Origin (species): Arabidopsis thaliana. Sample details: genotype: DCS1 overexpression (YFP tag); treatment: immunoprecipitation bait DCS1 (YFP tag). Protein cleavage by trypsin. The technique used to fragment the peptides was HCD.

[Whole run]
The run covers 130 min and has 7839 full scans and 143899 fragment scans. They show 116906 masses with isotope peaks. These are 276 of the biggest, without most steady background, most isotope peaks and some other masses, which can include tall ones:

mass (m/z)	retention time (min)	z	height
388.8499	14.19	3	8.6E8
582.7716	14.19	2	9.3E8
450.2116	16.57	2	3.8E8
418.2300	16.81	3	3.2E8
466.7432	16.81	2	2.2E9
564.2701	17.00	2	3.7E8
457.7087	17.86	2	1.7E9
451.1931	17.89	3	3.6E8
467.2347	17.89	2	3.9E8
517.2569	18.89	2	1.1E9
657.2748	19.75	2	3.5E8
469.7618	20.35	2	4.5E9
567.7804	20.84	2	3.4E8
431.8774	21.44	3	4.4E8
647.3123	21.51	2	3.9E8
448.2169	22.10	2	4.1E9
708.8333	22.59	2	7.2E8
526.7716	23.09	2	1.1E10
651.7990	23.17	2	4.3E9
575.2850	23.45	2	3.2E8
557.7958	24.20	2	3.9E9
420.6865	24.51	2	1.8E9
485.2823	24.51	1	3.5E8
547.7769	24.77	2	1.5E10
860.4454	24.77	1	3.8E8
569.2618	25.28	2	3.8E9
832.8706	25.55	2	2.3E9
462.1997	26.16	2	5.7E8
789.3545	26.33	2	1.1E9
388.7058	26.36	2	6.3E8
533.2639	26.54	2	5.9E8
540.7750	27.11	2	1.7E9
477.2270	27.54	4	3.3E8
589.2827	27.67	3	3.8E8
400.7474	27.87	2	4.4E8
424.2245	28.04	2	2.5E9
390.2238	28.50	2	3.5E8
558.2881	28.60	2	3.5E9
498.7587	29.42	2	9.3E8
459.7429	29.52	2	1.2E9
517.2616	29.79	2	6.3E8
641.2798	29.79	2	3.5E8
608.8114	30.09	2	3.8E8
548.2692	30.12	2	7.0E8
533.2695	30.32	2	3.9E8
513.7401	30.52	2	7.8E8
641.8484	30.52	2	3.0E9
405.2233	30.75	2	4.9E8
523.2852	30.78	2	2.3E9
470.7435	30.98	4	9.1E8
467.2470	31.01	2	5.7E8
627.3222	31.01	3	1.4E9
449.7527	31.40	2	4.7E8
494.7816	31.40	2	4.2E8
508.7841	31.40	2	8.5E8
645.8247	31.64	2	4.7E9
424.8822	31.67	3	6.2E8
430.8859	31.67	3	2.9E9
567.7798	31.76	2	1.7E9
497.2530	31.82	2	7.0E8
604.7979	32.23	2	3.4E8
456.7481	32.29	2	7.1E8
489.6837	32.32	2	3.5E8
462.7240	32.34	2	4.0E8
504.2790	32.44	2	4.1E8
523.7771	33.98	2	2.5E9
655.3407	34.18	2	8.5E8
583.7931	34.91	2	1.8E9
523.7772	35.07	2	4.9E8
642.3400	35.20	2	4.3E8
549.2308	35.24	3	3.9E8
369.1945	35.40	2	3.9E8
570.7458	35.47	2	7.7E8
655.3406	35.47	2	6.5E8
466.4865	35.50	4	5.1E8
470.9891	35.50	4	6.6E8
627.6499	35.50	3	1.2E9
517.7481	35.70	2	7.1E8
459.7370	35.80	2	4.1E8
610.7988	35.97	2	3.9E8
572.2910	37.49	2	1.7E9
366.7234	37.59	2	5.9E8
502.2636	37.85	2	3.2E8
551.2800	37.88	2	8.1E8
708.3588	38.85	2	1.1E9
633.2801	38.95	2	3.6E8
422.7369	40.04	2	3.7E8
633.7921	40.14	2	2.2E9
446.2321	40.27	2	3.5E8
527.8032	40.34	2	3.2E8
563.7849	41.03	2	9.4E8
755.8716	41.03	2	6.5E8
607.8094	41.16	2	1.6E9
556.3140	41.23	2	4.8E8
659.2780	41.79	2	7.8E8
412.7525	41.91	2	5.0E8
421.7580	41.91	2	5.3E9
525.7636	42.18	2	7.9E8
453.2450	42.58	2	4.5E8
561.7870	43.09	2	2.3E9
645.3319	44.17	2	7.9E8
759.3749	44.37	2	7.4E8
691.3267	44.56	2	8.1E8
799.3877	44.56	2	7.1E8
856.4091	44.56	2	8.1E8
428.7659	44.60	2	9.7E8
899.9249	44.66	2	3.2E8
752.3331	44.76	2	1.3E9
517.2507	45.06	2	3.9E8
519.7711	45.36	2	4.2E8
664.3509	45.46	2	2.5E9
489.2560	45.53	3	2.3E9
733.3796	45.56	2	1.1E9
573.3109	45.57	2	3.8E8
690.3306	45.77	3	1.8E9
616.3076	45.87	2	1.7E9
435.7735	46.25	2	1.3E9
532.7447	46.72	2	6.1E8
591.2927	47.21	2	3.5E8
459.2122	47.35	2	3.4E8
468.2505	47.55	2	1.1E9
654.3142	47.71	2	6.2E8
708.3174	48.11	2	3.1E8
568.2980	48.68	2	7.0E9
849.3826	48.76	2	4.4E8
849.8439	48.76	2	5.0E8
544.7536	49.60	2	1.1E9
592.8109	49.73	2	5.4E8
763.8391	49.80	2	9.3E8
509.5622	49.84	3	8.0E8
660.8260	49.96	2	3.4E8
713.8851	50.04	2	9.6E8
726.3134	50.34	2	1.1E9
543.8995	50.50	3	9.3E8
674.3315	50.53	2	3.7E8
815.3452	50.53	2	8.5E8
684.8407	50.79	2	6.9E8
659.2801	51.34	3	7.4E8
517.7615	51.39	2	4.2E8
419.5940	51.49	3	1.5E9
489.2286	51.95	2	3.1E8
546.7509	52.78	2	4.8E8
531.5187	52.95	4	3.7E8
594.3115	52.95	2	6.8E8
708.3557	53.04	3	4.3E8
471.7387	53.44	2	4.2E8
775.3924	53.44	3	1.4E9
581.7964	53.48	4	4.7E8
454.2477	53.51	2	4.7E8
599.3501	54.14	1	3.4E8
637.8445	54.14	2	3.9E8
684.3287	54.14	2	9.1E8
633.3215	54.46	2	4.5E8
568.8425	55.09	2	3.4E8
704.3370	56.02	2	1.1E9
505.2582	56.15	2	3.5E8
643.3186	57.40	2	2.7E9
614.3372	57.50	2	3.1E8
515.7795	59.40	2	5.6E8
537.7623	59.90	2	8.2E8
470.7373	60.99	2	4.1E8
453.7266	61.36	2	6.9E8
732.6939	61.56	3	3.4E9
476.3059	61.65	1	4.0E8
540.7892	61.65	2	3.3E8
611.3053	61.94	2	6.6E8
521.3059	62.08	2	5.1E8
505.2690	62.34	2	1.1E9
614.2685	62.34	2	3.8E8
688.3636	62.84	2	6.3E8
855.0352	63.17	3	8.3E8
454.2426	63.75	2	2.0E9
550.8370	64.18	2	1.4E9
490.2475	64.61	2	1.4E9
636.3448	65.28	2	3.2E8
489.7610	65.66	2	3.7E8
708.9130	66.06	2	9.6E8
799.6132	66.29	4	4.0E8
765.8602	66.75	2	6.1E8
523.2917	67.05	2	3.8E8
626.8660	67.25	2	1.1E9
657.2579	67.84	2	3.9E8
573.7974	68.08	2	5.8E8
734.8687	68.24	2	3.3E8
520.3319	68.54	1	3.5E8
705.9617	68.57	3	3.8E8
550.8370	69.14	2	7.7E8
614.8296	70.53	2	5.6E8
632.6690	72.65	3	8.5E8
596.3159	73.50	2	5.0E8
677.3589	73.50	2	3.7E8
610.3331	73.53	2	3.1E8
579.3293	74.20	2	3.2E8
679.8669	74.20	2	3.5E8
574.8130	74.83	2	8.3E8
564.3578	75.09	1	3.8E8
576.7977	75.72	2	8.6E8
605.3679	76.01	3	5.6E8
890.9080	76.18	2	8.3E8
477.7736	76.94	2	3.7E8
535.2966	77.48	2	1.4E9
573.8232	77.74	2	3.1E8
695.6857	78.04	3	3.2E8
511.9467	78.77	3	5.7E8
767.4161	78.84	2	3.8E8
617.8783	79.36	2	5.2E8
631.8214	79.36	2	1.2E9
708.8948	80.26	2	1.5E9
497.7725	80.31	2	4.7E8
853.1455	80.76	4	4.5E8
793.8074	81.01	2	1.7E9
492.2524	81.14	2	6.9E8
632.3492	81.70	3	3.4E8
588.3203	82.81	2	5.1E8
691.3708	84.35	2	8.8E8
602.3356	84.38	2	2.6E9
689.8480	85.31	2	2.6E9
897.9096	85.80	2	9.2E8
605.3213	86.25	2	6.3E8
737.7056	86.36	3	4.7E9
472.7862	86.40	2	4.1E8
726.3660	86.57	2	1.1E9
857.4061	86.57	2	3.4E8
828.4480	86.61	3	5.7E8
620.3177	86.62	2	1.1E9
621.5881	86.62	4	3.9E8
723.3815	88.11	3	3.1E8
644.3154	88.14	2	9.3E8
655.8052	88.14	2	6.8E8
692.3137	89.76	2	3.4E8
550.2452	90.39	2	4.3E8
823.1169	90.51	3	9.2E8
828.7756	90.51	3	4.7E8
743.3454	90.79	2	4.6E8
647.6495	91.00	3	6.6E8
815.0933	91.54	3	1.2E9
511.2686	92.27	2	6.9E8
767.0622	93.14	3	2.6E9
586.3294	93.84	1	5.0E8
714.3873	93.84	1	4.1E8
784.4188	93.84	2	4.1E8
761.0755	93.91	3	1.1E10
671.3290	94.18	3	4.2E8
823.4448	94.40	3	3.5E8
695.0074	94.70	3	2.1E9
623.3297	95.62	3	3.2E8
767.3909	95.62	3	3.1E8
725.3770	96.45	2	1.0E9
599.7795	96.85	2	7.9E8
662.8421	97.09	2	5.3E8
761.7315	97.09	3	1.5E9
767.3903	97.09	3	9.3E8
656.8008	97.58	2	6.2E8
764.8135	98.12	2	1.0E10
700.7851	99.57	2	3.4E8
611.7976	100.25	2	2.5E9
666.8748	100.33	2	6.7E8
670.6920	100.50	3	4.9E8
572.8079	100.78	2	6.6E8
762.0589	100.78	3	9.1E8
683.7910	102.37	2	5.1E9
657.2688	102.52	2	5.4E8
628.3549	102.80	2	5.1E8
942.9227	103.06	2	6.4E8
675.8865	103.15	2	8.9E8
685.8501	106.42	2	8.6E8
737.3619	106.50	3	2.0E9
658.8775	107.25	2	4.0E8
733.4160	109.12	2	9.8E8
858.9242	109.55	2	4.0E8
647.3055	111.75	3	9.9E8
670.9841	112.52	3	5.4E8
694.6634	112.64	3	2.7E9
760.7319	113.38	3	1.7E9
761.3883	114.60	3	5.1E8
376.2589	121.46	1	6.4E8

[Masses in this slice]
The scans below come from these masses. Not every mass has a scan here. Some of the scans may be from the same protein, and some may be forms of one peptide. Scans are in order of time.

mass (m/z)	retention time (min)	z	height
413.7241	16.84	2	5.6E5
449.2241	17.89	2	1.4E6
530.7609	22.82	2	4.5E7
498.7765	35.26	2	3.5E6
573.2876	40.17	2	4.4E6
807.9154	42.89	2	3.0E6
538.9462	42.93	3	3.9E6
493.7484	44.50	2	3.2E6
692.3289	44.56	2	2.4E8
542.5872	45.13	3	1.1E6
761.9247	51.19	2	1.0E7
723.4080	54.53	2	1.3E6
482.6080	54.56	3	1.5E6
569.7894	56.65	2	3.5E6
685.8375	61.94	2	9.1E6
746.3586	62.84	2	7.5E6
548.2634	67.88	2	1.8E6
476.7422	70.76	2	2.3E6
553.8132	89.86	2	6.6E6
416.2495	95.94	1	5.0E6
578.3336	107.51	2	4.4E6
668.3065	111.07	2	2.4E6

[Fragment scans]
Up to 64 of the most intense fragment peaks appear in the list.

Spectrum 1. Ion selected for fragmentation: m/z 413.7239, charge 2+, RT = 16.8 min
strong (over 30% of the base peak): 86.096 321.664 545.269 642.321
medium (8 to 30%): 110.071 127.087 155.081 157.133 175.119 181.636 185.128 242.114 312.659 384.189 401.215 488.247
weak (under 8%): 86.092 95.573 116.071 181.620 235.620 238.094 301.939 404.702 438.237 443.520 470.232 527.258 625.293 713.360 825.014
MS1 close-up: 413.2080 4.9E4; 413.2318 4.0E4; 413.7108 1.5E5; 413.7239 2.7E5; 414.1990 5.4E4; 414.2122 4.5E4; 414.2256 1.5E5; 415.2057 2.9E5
Explained peaks: 175.12 y1 +R, 401.22 y3 +PE, 488.25 y4 +S, 545.27 y5 +G, 642.32 y6 +P, 321.66 y6(2+), 713.36 y7 +A, 185.13 b2 +IA, 384.19 y3-NH3, 470.23 y4-H2O, 235.62 y4-H2O(2+), 527.26 y5-H2O, 625.29 y6-NH3, 312.66 y6-H2O(2+), 157.13 a2, 127.09 int PG-CO, 155.08 int PG, 242.11 int PGS, 86.10 immonium L/I
Proposed peptides:
1. IAPGSPER | almost certain, 99%

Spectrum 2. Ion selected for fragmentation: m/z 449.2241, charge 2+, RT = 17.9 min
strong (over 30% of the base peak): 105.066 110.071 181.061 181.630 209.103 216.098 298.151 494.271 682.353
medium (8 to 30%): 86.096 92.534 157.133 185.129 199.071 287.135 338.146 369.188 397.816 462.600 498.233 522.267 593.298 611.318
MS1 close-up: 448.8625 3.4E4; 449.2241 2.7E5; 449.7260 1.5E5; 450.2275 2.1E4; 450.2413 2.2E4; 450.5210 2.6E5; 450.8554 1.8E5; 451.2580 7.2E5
Explained peaks: 298.15 y3 +HAA, 369.19 y4 +A, 498.23 y5 +E, 611.32 y6 +L, 682.35 y7 +A, 216.10 b2 +SQ, 287.14 b3 +A, 199.07 b2-NH3, 157.13 int AL-CO, 185.13 int AL, 209.10 int AH, 338.15 int EAH, 86.10 immonium L/I, 110.07 immonium H
Proposed peptides:
1. SQALEAHAA | almost certain, 99%

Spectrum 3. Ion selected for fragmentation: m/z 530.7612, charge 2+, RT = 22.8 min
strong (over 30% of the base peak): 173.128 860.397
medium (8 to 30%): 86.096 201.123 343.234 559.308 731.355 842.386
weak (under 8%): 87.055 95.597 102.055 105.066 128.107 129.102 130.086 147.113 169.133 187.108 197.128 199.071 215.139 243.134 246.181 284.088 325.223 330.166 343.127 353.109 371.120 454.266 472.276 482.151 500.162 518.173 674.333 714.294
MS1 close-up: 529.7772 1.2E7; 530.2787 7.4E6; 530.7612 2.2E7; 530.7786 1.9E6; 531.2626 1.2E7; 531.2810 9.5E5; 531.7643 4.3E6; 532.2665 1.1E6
Explained peaks: 147.11 y1 +K, 246.18 y2 +V, 343.23 y3 +P, 472.28 y4 +E, 559.31 y5 +S, 674.33 y6 +D, 731.36 y7 +G, 860.40 y8 +E, 201.12 b2 +SI, 330.17 b3 +E, 129.10 y1-H2O, 130.09 y1-NH3, 325.22 y3-H2O, 454.27 y4-H2O, 842.39 y8-H2O, 173.13 a2, 169.13 int PV-CO, 197.13 int PV, 215.14 int IE-CO, 243.13 int IE, 86.10 immonium L/I, 102.06 immonium E
Proposed peptides:
1. SIEGDSEPVK | almost certain, 99%

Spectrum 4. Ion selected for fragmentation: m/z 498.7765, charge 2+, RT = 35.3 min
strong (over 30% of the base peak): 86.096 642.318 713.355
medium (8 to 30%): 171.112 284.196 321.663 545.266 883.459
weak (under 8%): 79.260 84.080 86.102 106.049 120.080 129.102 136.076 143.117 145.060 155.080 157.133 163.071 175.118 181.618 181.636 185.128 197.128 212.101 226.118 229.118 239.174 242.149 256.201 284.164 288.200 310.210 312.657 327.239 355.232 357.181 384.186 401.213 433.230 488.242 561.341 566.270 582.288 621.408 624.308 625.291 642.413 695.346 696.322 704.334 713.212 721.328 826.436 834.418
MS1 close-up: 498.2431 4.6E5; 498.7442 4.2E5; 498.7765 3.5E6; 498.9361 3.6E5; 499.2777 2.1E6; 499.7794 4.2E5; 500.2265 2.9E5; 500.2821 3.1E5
Against scan 1, the neutral mass is about 170.11 Da heavier. The peaks in common include that scan's y1, y3, y4, y5, y6, y6(2+) and y7. Shifted by that mass: scan 1's b2 to 355.23 (b4 here).
Explained peaks: 175.12 y1 +R, 401.21 y3 +PE, 488.24 y4 +S, 545.27 y5 +G, 642.32 y6 +P, 321.66 y6(2+), 713.36 y7 +A, 357.18 y7(2+), 826.44 y8 +I, 883.46 y9 +G, 171.11 b2 +IG, 284.20 b3 +I, 355.23 b4 +A, 384.19 y3-NH3, 624.31 y6-H2O, 625.29 y6-NH3, 312.66 y6-H2O(2+), 695.35 y7-H2O, 696.32 y7-NH3, 433.23 y9-H2O(2+), 143.12 a2, 256.20 a3, 327.24 a4, 145.06 int GS, 155.08 int PG, 157.13 int IA-CO, 185.13 int IA, 226.12 int APG, 242.15 int GIA, 86.10 immonium L/I
Proposed peptides:
1. IGIAPGSPER | almost certain, 99%

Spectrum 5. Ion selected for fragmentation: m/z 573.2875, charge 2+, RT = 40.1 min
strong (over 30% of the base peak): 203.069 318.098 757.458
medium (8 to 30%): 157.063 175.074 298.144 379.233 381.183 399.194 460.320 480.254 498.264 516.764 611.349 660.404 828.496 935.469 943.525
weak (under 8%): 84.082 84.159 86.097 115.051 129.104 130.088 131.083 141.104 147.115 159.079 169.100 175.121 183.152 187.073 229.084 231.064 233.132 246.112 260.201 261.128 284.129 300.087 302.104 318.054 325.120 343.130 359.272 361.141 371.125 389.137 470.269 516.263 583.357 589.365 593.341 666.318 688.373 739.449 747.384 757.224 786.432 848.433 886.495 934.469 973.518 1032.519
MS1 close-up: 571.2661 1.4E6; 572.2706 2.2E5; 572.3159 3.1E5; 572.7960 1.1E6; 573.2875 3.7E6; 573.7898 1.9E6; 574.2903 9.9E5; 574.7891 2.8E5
Explained peaks: 147.12 y1 +K, 260.20 y2 +L, 359.27 y3 +V, 460.32 y4 +T, 589.37 y5 +E, 660.40 y6 +A, 757.46 y7 +P, 379.23 y7(2+), 828.50 y8 +A, 943.53 y9 +D, 203.07 b2 +SD, 318.10 b3 +D, 389.14 b4 +A, 129.10 y1-H2O, 130.09 y1-NH3, 739.45 y7-H2O, 300.09 b3-H2O, 371.13 b4-H2O, 175.07 a2, 361.14 a4, 141.10 int AP-CO, 159.08 int DA-CO, 169.10 int AP, 187.07 int DA, 231.06 int DD, 284.13 int DAP, 298.14 int PAE, 302.10 int DDA, 399.19 int PAET, 498.26 int PAETV, 611.35 int PAETVL, 84.08 immonium K-NH3, 86.10 immonium L/I
Proposed peptides:
1. SDDAPAETVLK | almost certain, 99%

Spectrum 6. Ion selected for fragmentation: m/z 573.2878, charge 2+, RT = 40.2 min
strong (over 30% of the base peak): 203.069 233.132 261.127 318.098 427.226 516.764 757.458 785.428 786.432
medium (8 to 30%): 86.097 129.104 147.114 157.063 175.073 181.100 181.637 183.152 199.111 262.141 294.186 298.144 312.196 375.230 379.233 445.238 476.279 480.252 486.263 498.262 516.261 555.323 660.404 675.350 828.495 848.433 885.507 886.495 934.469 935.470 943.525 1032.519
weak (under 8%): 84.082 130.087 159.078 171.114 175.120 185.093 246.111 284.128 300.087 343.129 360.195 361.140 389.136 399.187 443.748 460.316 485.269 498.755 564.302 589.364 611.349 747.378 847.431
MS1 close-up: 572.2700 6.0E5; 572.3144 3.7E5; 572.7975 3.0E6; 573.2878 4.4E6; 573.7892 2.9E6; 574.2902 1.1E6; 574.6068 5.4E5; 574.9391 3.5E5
Same precursor as scan 5 and at about the same time. The peaks in common include that scan's y1, y4, y5, y6, y7, y7(2+), y8 and y9.
Explained peaks: 147.11 y1 +K, 460.32 y4 +TVL, 589.36 y5 +E, 660.40 y6 +A, 757.46 y7 +P, 379.23 y7(2+), 828.50 y8 +A, 943.53 y9 +D, 203.07 b2 +SD, 318.10 b3 +D, 389.14 b4 +A, 129.10 y1-H2O, 130.09 y1-NH3, 300.09 b3-H2O, 175.07 a2, 361.14 a4, 284.13 int DAP, 298.14 int PAE, 498.26 int PAETV, 611.35 int PAETVL, 84.08 immonium K-NH3, 86.10 immonium L/I
Proposed peptides:
1. SDDAPAETVLK | almost certain, 99%

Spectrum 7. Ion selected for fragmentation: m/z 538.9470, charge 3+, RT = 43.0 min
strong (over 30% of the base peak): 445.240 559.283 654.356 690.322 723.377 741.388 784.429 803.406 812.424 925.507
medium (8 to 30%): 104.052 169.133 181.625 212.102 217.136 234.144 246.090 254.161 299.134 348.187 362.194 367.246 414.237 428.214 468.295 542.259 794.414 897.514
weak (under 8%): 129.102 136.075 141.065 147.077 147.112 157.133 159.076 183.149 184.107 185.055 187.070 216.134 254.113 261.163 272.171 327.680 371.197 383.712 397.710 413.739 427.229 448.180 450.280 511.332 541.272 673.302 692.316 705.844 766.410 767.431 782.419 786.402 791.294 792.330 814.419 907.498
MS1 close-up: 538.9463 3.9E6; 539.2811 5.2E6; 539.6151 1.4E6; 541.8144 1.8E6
Explained peaks: 147.11 y1 +K, 234.14 y2 +S, 348.19 y3 +N, 445.24 y4 +P, 559.28 y5 +N, 690.32 y6 +M, 803.41 y7 +L, 254.16 b2 +RP, 367.25 b3 +I, 468.30 b4 +T, 654.36 b6 +AD, 327.68 b6(2+), 741.39 b7 +S, 371.20 b7(2+), 812.42 b8 +A, 925.51 b9 +L, 129.10 y1-H2O, 216.13 y2-H2O, 427.23 y4-H2O, 428.21 y4-NH3, 541.27 y5-H2O, 542.26 y5-NH3, 673.30 y6-NH3, 450.28 b4-H2O, 261.16 b5-H2O(2+), 723.38 b7-H2O, 362.19 b7-H2O(2+), 794.41 b8-H2O, 397.71 b8-H2O(2+), 907.50 b9-H2O, 784.43 a8, 897.51 a9, 141.07 int SA-H2O, 159.08 int SA, 184.11 int NP-CO, 187.07 int AD, 212.10 int NP, 246.09 int MN, 299.13 int PNS, 104.05 immonium M
Proposed peptides:
1. RPITADSALMNPNSK | almost certain, 99%

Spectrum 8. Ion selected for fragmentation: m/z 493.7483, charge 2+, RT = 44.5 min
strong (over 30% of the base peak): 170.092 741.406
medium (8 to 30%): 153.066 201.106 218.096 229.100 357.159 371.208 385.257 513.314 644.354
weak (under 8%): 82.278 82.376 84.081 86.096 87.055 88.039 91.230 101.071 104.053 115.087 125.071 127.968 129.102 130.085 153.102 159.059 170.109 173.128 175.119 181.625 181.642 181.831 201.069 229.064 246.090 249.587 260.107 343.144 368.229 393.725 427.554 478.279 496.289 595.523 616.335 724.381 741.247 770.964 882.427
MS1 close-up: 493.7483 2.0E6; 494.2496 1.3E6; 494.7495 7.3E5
Explained peaks: 175.12 y1 +R, 385.26 y3 +PL, 513.31 y4 +Q, 644.35 y5 +M, 741.41 y6 +P, 371.21 y6(2+), 246.09 b2 +NM, 343.14 b3 +P, 368.23 y3-NH3, 496.29 y4-NH3, 724.38 y6-NH3, 229.06 b2-NH3, 87.06 a1, 218.10 a2, 201.11 int MP-CO, 229.10 int MP, 260.11 int MQ, 357.16 int PMQ, 86.10 immonium L/I, 101.07 immonium Q, 104.05 immonium M
Proposed peptides:
1. NMPMQPLR | almost certain, 99%

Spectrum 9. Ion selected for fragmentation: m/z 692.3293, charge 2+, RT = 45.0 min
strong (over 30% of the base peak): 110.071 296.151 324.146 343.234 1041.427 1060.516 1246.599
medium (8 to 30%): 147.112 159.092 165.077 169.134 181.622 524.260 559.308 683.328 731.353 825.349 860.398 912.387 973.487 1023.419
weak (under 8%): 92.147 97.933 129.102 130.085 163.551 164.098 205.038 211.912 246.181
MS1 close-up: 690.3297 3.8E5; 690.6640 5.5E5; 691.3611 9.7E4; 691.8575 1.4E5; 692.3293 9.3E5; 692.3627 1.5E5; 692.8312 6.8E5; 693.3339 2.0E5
Against scan 3, this peptide measures about 323.14 Da heavier. Recurring here: scan 3's y1, y2, y3, y5, y7 and y8. Moved by the same mass: that scan's b2 to 524.26 (b4 here).
Explained peaks: 147.11 y1 +K, 246.18 y2 +V, 343.23 y3 +P, 559.31 y5 +SE, 731.35 y7 +GD, 860.40 y8 +E, 973.49 y9 +I, 1060.52 y10 +S, 1246.60 y11 +W, 324.15 b2 +HW, 524.26 b4 +SI, 825.35 b7 +EGD, 912.39 b8 +S, 1041.43 b9 +E, 129.10 y1-H2O, 130.09 y1-NH3, 1023.42 b9-H2O, 296.15 a2, 683.33 p-H2O(2+), 110.07 immonium H, 159.09 immonium W
Proposed peptides:
1. HWSIEGDSEPVK | almost certain, 99%

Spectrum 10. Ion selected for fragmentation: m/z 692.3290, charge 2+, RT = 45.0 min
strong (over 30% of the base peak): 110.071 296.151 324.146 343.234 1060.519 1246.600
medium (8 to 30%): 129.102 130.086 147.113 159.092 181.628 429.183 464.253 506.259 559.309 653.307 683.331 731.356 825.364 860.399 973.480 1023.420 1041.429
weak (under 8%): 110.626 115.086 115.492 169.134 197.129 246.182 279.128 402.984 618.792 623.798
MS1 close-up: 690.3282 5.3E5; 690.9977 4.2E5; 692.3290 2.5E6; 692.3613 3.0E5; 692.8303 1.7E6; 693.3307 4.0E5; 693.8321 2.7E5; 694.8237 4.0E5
The same precursor as scan 9 and at about the same time. Recurring here: that scan's y2, y3, y5, y7, y8, y9, y10 and y11.
Explained peaks: 147.11 y1 +K, 246.18 y2 +V, 343.23 y3 +P, 559.31 y5 +SE, 731.36 y7 +GD, 860.40 y8 +E, 973.48 y9 +I, 1060.52 y10 +S, 1246.60 y11 +W, 623.80 y11(2+), 324.15 b2 +HW, 653.31 b5 +SIE, 825.36 b7 +GD, 1041.43 b9 +SE, 129.10 y1-H2O, 130.09 y1-NH3, 506.26 b4-H2O, 1023.42 b9-H2O, 296.15 a2, 683.33 p-H2O(2+), 169.13 int PV-CO, 197.13 int PV, 110.07 immonium H, 159.09 immonium W
Proposed peptides:
1. HWSIEGDSEPVK | almost certain, 99%

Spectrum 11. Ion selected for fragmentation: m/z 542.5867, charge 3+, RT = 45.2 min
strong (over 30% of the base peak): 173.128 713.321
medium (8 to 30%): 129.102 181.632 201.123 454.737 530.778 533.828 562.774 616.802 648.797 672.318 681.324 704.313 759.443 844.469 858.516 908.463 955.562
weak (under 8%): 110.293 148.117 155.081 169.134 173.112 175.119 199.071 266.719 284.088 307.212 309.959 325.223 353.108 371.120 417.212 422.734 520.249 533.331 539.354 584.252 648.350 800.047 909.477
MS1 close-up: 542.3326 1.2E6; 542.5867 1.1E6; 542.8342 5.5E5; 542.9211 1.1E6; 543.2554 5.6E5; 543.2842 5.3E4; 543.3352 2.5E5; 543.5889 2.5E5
Explained peaks: 175.12 y1 +R, 584.25 y4 +M[Oxidation]FD, 908.46 y7 +PVK, 454.74 y7(2+), 562.77 y9(2+) +SE, 648.80 y11(2+) +GD, 713.32 y12(2+) +E, 201.12 b2 +SI, 520.25 y4-CH4SO, 648.35 y5-CH4SO, 844.47 y7-CH4SO, 530.78 y9-CH4SO(2+), 616.80 y11-CH4SO(2+), 681.32 y12-CH4SO(2+), 704.31 y12-H2O(2+), 173.13 a2, 325.22 int PVK
Proposed peptides:
1. SIEGDSEPVKM[Oxidation]FDR | highly likely, 90%

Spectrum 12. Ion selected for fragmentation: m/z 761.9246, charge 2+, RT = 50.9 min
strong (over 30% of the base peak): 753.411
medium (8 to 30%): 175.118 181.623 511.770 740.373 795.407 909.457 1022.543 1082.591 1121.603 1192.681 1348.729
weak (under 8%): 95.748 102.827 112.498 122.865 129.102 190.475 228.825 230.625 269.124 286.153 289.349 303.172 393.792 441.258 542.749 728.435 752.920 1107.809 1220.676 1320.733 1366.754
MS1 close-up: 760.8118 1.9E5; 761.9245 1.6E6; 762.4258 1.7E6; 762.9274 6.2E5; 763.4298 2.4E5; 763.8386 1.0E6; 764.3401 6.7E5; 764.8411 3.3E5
Explained peaks: 175.12 y1 +R, 303.17 y2 +Q, 728.44 y6, 1082.59 y10, 1366.75 y13 +GNL, 441.26 b4, 795.41 b8, 909.46 b9 +N, 1022.54 b10 +L, 511.77 b10(2+), 1121.60 b11 +V, 1220.68 b12 +V, 1348.73 b13 +Q, 286.15 y2-NH3, 1192.68 a12, 1320.73 a13, 752.92 p-H2O(2+), 753.41 p-NH3(2+)
Proposed peptides:
1. RGNLPGAENLVVQR | almost certain, 99%

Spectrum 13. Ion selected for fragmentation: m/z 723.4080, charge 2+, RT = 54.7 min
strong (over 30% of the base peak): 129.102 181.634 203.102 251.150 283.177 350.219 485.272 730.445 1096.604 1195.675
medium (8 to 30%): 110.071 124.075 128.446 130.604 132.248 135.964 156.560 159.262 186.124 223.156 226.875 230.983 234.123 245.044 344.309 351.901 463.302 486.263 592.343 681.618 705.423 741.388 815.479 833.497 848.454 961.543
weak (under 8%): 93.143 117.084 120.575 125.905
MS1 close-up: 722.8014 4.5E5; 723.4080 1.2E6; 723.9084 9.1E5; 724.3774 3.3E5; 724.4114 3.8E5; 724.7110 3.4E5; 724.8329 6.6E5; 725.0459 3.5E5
Explained peaks: 203.10 y2 +PS, 485.27 y5 +PGK, 741.39 y8 +GAQ, 1096.60 y11 +IEL, 1195.68 y12 +V, 251.15 b2 +LH, 350.22 b3 +V, 463.30 b4 +I, 592.34 b5 +E, 705.42 b6 +L, 833.50 b8 +GA, 961.54 b9 +Q, 815.48 b8-H2O, 223.16 a2, 186.12 int GK, 283.18 int PGK, 110.07 immonium H
Proposed peptides:
1. LHVIELGAQPGKPS | almost certain, 99%

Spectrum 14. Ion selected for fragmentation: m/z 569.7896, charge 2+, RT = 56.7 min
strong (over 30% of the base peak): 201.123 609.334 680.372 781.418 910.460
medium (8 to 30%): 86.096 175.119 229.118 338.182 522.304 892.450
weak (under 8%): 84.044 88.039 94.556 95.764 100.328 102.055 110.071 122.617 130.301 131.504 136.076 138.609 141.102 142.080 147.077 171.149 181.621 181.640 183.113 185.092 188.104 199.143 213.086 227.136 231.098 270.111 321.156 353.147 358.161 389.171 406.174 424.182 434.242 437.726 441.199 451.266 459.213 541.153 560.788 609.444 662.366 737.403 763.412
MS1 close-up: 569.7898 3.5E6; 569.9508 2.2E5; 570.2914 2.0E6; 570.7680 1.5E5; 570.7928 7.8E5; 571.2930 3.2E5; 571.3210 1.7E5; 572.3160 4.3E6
Explained peaks: 175.12 y1 +R, 338.18 y2 +Y, 451.27 y3 +I, 522.30 y4 +A, 609.33 y5 +S, 680.37 y6 +A, 781.42 y7 +T, 910.46 y8 +E, 229.12 b2 +DL, 358.16 b3 +E, 459.21 b4 +T, 321.16 y2-NH3, 434.24 y3-NH3, 662.37 y6-H2O, 763.41 y7-H2O, 892.45 y8-H2O, 441.20 b4-H2O, 88.04 a1, 201.12 a2, 560.79 p-H2O(2+), 213.09 int ET-H2O, 231.10 int ET, 84.04 immonium E-H2O, 86.10 immonium L/I, 102.06 immonium E, 136.08 immonium Y
Proposed peptides:
1. DLETASAIYR | almost certain, 99%

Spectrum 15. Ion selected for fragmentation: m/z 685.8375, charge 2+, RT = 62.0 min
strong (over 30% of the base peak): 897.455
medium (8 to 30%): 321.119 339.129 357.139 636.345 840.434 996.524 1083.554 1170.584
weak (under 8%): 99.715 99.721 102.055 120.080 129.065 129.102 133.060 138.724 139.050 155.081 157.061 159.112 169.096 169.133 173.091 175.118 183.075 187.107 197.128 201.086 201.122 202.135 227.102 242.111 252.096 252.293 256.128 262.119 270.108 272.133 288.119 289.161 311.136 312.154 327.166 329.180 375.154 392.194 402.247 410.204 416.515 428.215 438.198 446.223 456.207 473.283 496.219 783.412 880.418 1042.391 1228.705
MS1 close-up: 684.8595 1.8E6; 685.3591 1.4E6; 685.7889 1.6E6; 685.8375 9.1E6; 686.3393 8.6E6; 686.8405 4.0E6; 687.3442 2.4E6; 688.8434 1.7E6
Explained peaks: 175.12 y1 +R, 289.16 y2 +N, 402.25 y3 +I, 473.28 y4 +A, 636.35 y5 +Y, 783.41 y6 +F, 840.43 y7 +G, 897.46 y8 +G, 996.52 y9 +V, 1083.55 y10 +S, 1170.58 y11 +S, 201.09 b2 +EA, 288.12 b3 +S, 375.15 b4 +S, 272.13 y2-NH3, 183.08 b2-H2O, 270.11 b3-H2O, 357.14 b4-H2O, 456.21 b5-H2O, 102.06 a1, 173.09 a2, 159.11 int SV-CO, 169.10 int SV-H2O, 187.11 int SV, 262.12 int GGF, 311.14 int FY, 120.08 immonium F
Proposed peptides:
1. EASSVGGFYAINR | almost certain, 99%

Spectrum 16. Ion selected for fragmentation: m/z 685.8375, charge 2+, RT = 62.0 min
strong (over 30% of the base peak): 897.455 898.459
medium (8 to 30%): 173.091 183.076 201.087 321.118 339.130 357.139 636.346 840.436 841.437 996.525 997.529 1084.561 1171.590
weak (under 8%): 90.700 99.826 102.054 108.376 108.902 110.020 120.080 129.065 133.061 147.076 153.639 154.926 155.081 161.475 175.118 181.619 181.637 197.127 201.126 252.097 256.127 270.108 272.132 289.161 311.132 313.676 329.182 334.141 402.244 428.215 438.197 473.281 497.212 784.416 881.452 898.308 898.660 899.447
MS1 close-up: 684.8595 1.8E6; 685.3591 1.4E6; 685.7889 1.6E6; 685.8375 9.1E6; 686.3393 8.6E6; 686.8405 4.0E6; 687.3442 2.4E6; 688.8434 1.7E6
The same precursor as scan 15 and at about the same time. Shared peaks include that scan's y1, y2, y3, y4, y5, y7, y8 and y9.
Explained peaks: 175.12 y1 +R, 289.16 y2 +N, 402.24 y3 +I, 473.28 y4 +A, 636.35 y5 +Y, 840.44 y7 +GF, 897.46 y8 +G, 996.53 y9 +V, 201.09 b2 +EA, 272.13 y2-NH3, 183.08 b2-H2O, 270.11 b3-H2O, 357.14 b4-H2O, 102.05 a1, 173.09 a2, 120.08 immonium F
Proposed peptides:
1. EASSVGGFYAINR | almost certain, 99%

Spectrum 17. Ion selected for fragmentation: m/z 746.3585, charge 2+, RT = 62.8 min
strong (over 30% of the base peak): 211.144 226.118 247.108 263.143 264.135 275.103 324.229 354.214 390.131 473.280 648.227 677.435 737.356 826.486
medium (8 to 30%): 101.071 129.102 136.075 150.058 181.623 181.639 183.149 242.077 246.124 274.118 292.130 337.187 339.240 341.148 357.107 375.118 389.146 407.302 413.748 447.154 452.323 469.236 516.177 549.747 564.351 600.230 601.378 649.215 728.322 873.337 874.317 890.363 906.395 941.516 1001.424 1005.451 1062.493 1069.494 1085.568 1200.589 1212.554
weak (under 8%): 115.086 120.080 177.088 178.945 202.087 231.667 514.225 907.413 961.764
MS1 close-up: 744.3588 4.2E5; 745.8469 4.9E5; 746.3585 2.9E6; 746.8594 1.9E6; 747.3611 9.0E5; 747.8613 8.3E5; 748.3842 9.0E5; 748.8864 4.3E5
Explained peaks: 150.06 y1 +M, 263.14 y2 +L, 473.28 y4 +PL, 601.38 y5 +K, 826.49 y7 +PQ, 413.75 y7(2+), 941.52 y8 +D, 1085.57 y10 +GS, 1200.59 y11 +D, 292.13 b2 +QY, 274.12 b2-H2O, 275.10 b2-NH3, 389.15 b3-H2O, 390.13 b3-NH3, 447.15 b4-NH3, 648.23 b6-H2O, 649.22 b6-NH3, 873.34 b8-H2O, 874.32 b8-NH3, 549.75 b10-H2O(2+), 1212.55 b11-NH3, 101.07 a1, 264.14 a2, 737.36 p-H2O(2+), 183.15 int PL-CO, 211.14 int PL, 226.12 int PQ, 324.23 int PLL, 339.24 int KPL, 341.15 int DPQ, 354.21 int PQK, 375.12 int DGSD, 452.32 int KPLL, 564.35 int PQKPL, 677.44 int PQKPLL, 136.08 immonium Y
Proposed peptides:
1. QYDGSDPQKPLLM | almost certain, 99%

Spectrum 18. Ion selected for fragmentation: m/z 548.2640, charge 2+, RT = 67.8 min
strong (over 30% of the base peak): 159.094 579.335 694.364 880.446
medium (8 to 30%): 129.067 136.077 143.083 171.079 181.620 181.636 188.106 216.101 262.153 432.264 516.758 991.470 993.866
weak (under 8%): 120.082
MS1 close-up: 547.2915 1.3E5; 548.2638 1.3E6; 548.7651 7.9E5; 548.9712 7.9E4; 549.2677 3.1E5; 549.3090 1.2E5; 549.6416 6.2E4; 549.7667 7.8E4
Explained peaks: 262.15 y2 +SR, 432.26 y4 +AV, 579.34 y5 +F, 694.36 y6 +D, 880.45 y7 +W, 216.10 b2 +NT, 188.11 a2, 120.08 immonium F, 159.09 immonium W
Proposed peptides:
1. NTWDFAVSR | almost certain, 99%

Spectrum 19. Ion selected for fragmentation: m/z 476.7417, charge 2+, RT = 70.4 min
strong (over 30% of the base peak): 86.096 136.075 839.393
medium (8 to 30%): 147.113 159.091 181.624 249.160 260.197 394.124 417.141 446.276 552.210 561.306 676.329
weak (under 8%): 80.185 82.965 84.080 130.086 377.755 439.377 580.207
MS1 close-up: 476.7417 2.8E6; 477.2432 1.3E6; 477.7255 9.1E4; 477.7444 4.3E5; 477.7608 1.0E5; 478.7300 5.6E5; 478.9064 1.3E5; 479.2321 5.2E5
Explained peaks: nothing assigned
Proposed peptides: unassigned

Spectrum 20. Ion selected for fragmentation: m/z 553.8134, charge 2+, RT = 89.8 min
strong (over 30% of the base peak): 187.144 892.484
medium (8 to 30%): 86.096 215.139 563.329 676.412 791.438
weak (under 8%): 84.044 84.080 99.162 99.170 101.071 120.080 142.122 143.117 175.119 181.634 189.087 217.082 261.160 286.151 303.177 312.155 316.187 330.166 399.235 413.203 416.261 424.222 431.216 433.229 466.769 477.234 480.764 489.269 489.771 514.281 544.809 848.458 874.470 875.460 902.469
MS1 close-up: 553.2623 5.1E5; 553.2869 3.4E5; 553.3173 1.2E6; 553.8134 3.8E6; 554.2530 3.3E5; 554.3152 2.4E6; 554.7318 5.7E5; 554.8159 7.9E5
Explained peaks: 175.12 y1 +R, 303.18 y2 +Q, 416.26 y3 +L, 563.33 y4 +F, 676.41 y5 +L, 791.44 y6 +D, 892.48 y7 +T, 215.14 b2 +TI, 316.19 b3 +T, 431.22 b4 +D, 286.15 y2-NH3, 399.24 y3-NH3, 874.47 y7-H2O, 875.46 y7-NH3, 413.20 b4-H2O, 187.14 a2, 544.81 p-H2O(2+), 189.09 int TD-CO, 217.08 int TD, 261.16 int LF, 312.16 int ITD-H2O, 330.17 int ITD, 477.23 int TDLF, 489.27 int DLFL, 84.04 immonium Q-NH3, 86.10 immonium L/I, 101.07 immonium Q, 120.08 immonium F
Proposed peptides:
1. TITDLFLQR | almost certain, 99%

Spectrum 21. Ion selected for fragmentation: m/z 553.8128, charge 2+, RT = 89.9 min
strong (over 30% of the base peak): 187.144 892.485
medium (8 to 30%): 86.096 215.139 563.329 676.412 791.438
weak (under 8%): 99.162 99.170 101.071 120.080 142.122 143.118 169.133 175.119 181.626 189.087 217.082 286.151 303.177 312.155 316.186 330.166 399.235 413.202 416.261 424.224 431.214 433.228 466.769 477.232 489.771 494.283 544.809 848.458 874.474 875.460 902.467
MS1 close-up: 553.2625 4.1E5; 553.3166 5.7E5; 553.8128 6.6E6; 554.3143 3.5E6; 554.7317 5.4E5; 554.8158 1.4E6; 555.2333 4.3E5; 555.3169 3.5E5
Same precursor as scan 20 and at about the same time. Shared peaks include that scan's b4, y1, y2, y3, y4, y5, y6 and y7.
Explained peaks: 175.12 y1 +R, 303.18 y2 +Q, 416.26 y3 +L, 563.33 y4 +F, 676.41 y5 +L, 791.44 y6 +D, 892.49 y7 +T, 215.14 b2 +TI, 316.19 b3 +T, 431.21 b4 +D, 286.15 y2-NH3, 399.24 y3-NH3, 874.47 y7-H2O, 875.46 y7-NH3, 494.28 y8-H2O(2+), 413.20 b4-H2O, 187.14 a2, 544.81 p-H2O(2+), 189.09 int TD-CO, 217.08 int TD, 312.16 int ITD-H2O, 330.17 int ITD, 477.23 int TDLF, 86.10 immonium L/I, 101.07 immonium Q, 120.08 immonium F
Proposed peptides:
1. TITDLFLQR | almost certain, 99%

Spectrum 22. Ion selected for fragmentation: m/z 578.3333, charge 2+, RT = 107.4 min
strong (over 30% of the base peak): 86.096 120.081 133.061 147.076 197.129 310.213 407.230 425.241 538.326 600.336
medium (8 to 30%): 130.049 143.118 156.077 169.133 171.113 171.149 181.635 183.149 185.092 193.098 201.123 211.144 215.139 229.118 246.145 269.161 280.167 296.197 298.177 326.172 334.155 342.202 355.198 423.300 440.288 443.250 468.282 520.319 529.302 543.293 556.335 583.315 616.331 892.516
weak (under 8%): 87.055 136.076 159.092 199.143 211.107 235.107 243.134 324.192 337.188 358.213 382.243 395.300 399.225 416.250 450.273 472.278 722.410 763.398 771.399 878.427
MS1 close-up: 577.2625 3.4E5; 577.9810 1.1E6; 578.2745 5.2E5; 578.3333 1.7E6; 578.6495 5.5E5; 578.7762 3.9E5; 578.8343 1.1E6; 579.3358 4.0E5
Explained peaks: 133.06 y1 +N, 246.15 y2 +I, 416.25 y4 +IG, 600.34 y6 +PS, 229.12 b2 +EV, 342.20 b3 +L, 443.25 b4 +T, 556.34 b5 +L, 399.23 y4-NH3, 583.32 y6-NH3, 211.11 b2-H2O, 324.19 b3-H2O, 425.24 b4-H2O, 538.33 b5-H2O, 722.41 b7-H2O, 892.52 b9-H2O, 201.12 a2, 143.12 int IG-CO, 171.11 int IG, 183.15 int LP-CO, 185.09 int PS, 197.13 int LT-H2O, 211.14 int LP, 215.14 int LT, 280.17 int LPS-H2O, 298.18 int LPS, 355.20 int PSIG, 468.28 int PSIGI, 86.10 immonium L/I, 87.06 immonium N
Proposed peptides:
1. EVLTLPSIGIN | almost certain, 99%

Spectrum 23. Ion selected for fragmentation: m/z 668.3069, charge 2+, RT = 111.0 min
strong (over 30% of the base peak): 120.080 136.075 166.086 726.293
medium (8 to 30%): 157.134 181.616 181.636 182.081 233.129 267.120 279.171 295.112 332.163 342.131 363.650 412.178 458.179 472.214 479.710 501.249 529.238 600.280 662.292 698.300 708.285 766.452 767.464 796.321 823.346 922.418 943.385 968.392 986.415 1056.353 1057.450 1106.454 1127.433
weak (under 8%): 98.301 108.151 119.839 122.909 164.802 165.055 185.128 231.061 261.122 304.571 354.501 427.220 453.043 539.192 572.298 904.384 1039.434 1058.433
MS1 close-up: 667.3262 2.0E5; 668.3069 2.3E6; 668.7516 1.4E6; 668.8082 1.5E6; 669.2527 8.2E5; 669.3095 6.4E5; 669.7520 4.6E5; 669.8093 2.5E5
Explained peaks: 166.09 y1 +F, 279.17 y2 +L, 295.11 b2 +M[Oxidation]F, 458.18 b3 +Y, 726.29 b7, 823.35 b8 +P, 986.42 b9 +Y, 1057.45 b10 +A, 662.29 b7-CH4SO, 708.29 b7-H2O, 922.42 b9-CH4SO, 968.39 b9-H2O, 1039.43 b10-H2O, 267.12 a2, 698.30 a7, 157.13 int AL-CO, 185.13 int AL, 233.13 int PY-CO, 261.12 int PY, 332.16 int PYA, 120.08 immonium F, 136.08 immonium Y
Proposed peptides:
1. M[Oxidation]FYGPGGPYALF | almost certain, 99%

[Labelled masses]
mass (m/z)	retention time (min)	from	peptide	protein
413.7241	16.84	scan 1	IAPGSPER	CHC2 (or a close relative)
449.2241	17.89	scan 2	SQALEAHAA	CHC2 (or a close relative)
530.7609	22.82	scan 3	SIEGDSEPVK	CHC2 (or a close relative)
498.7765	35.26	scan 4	IGIAPGSPER	CHC2 (or a close relative)
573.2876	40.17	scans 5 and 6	SDDAPAETVLK	MSBP1
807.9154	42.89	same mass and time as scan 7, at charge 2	RPITADSALMNPNSK	CHC2
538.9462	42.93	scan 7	RPITADSALMNPNSK	CHC2
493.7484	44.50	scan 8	NMPMQPLR	CHC2 (or a close relative)
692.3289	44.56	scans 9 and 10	HWSIEGDSEPVK	CHC2 (or a close relative)
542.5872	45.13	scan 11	SIEGDSEPVKM[Oxidation]FDR	CHC2 (or a close relative)
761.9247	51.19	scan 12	RGNLPGAENLVVQR	CHC2 (or a close relative)
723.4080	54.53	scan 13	LHVIELGAQPGKPS	CHC2 (or a close relative)
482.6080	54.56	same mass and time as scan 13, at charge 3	LHVIELGAQPGKPS	CHC2 (or a close relative)
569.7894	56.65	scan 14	DLETASAIYR	CHC2 (or a close relative)
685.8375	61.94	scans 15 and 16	EASSVGGFYAINR	CHC2 (or a close relative)
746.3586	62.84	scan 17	QYDGSDPQKPLLM	MSBP1
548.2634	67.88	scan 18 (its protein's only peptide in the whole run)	NTWDFAVSR	OEP24B (rests on one peptide)
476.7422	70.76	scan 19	unassigned	-
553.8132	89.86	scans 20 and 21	TITDLFLQR	CHC2 (or a close relative)
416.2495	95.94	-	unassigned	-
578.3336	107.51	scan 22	EVLTLPSIGIN	CHC2
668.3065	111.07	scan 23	M[Oxidation]FYGPGGPYALF	MSBP1 (or a close relative)

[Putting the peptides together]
- Scans 1, 2, 3, 4, 7, 8, 9, 10, 11, 12, 13, 14, 15, 16, 20, 21 and 22: 14 peptides of Clathrin heavy chain 2 (CHC2, Q0WLB5). These scans cover residues 12-22, 56-78, 135-150, 174-183, 201-209, 242-255, 299-308, 321-333, 367-380 and 562-570 of its 1703 residues. 12 of the peptides could also come from a close relative.
- Scans 5, 6, 17 and 23: 3 peptides of Membrane steroid-binding protein 1 (MSBP1, Q9XFM6). These scans cover residues 82-94, 108-119 and 207-217 of its 220 residues. 1 of the peptides could also come from a close relative.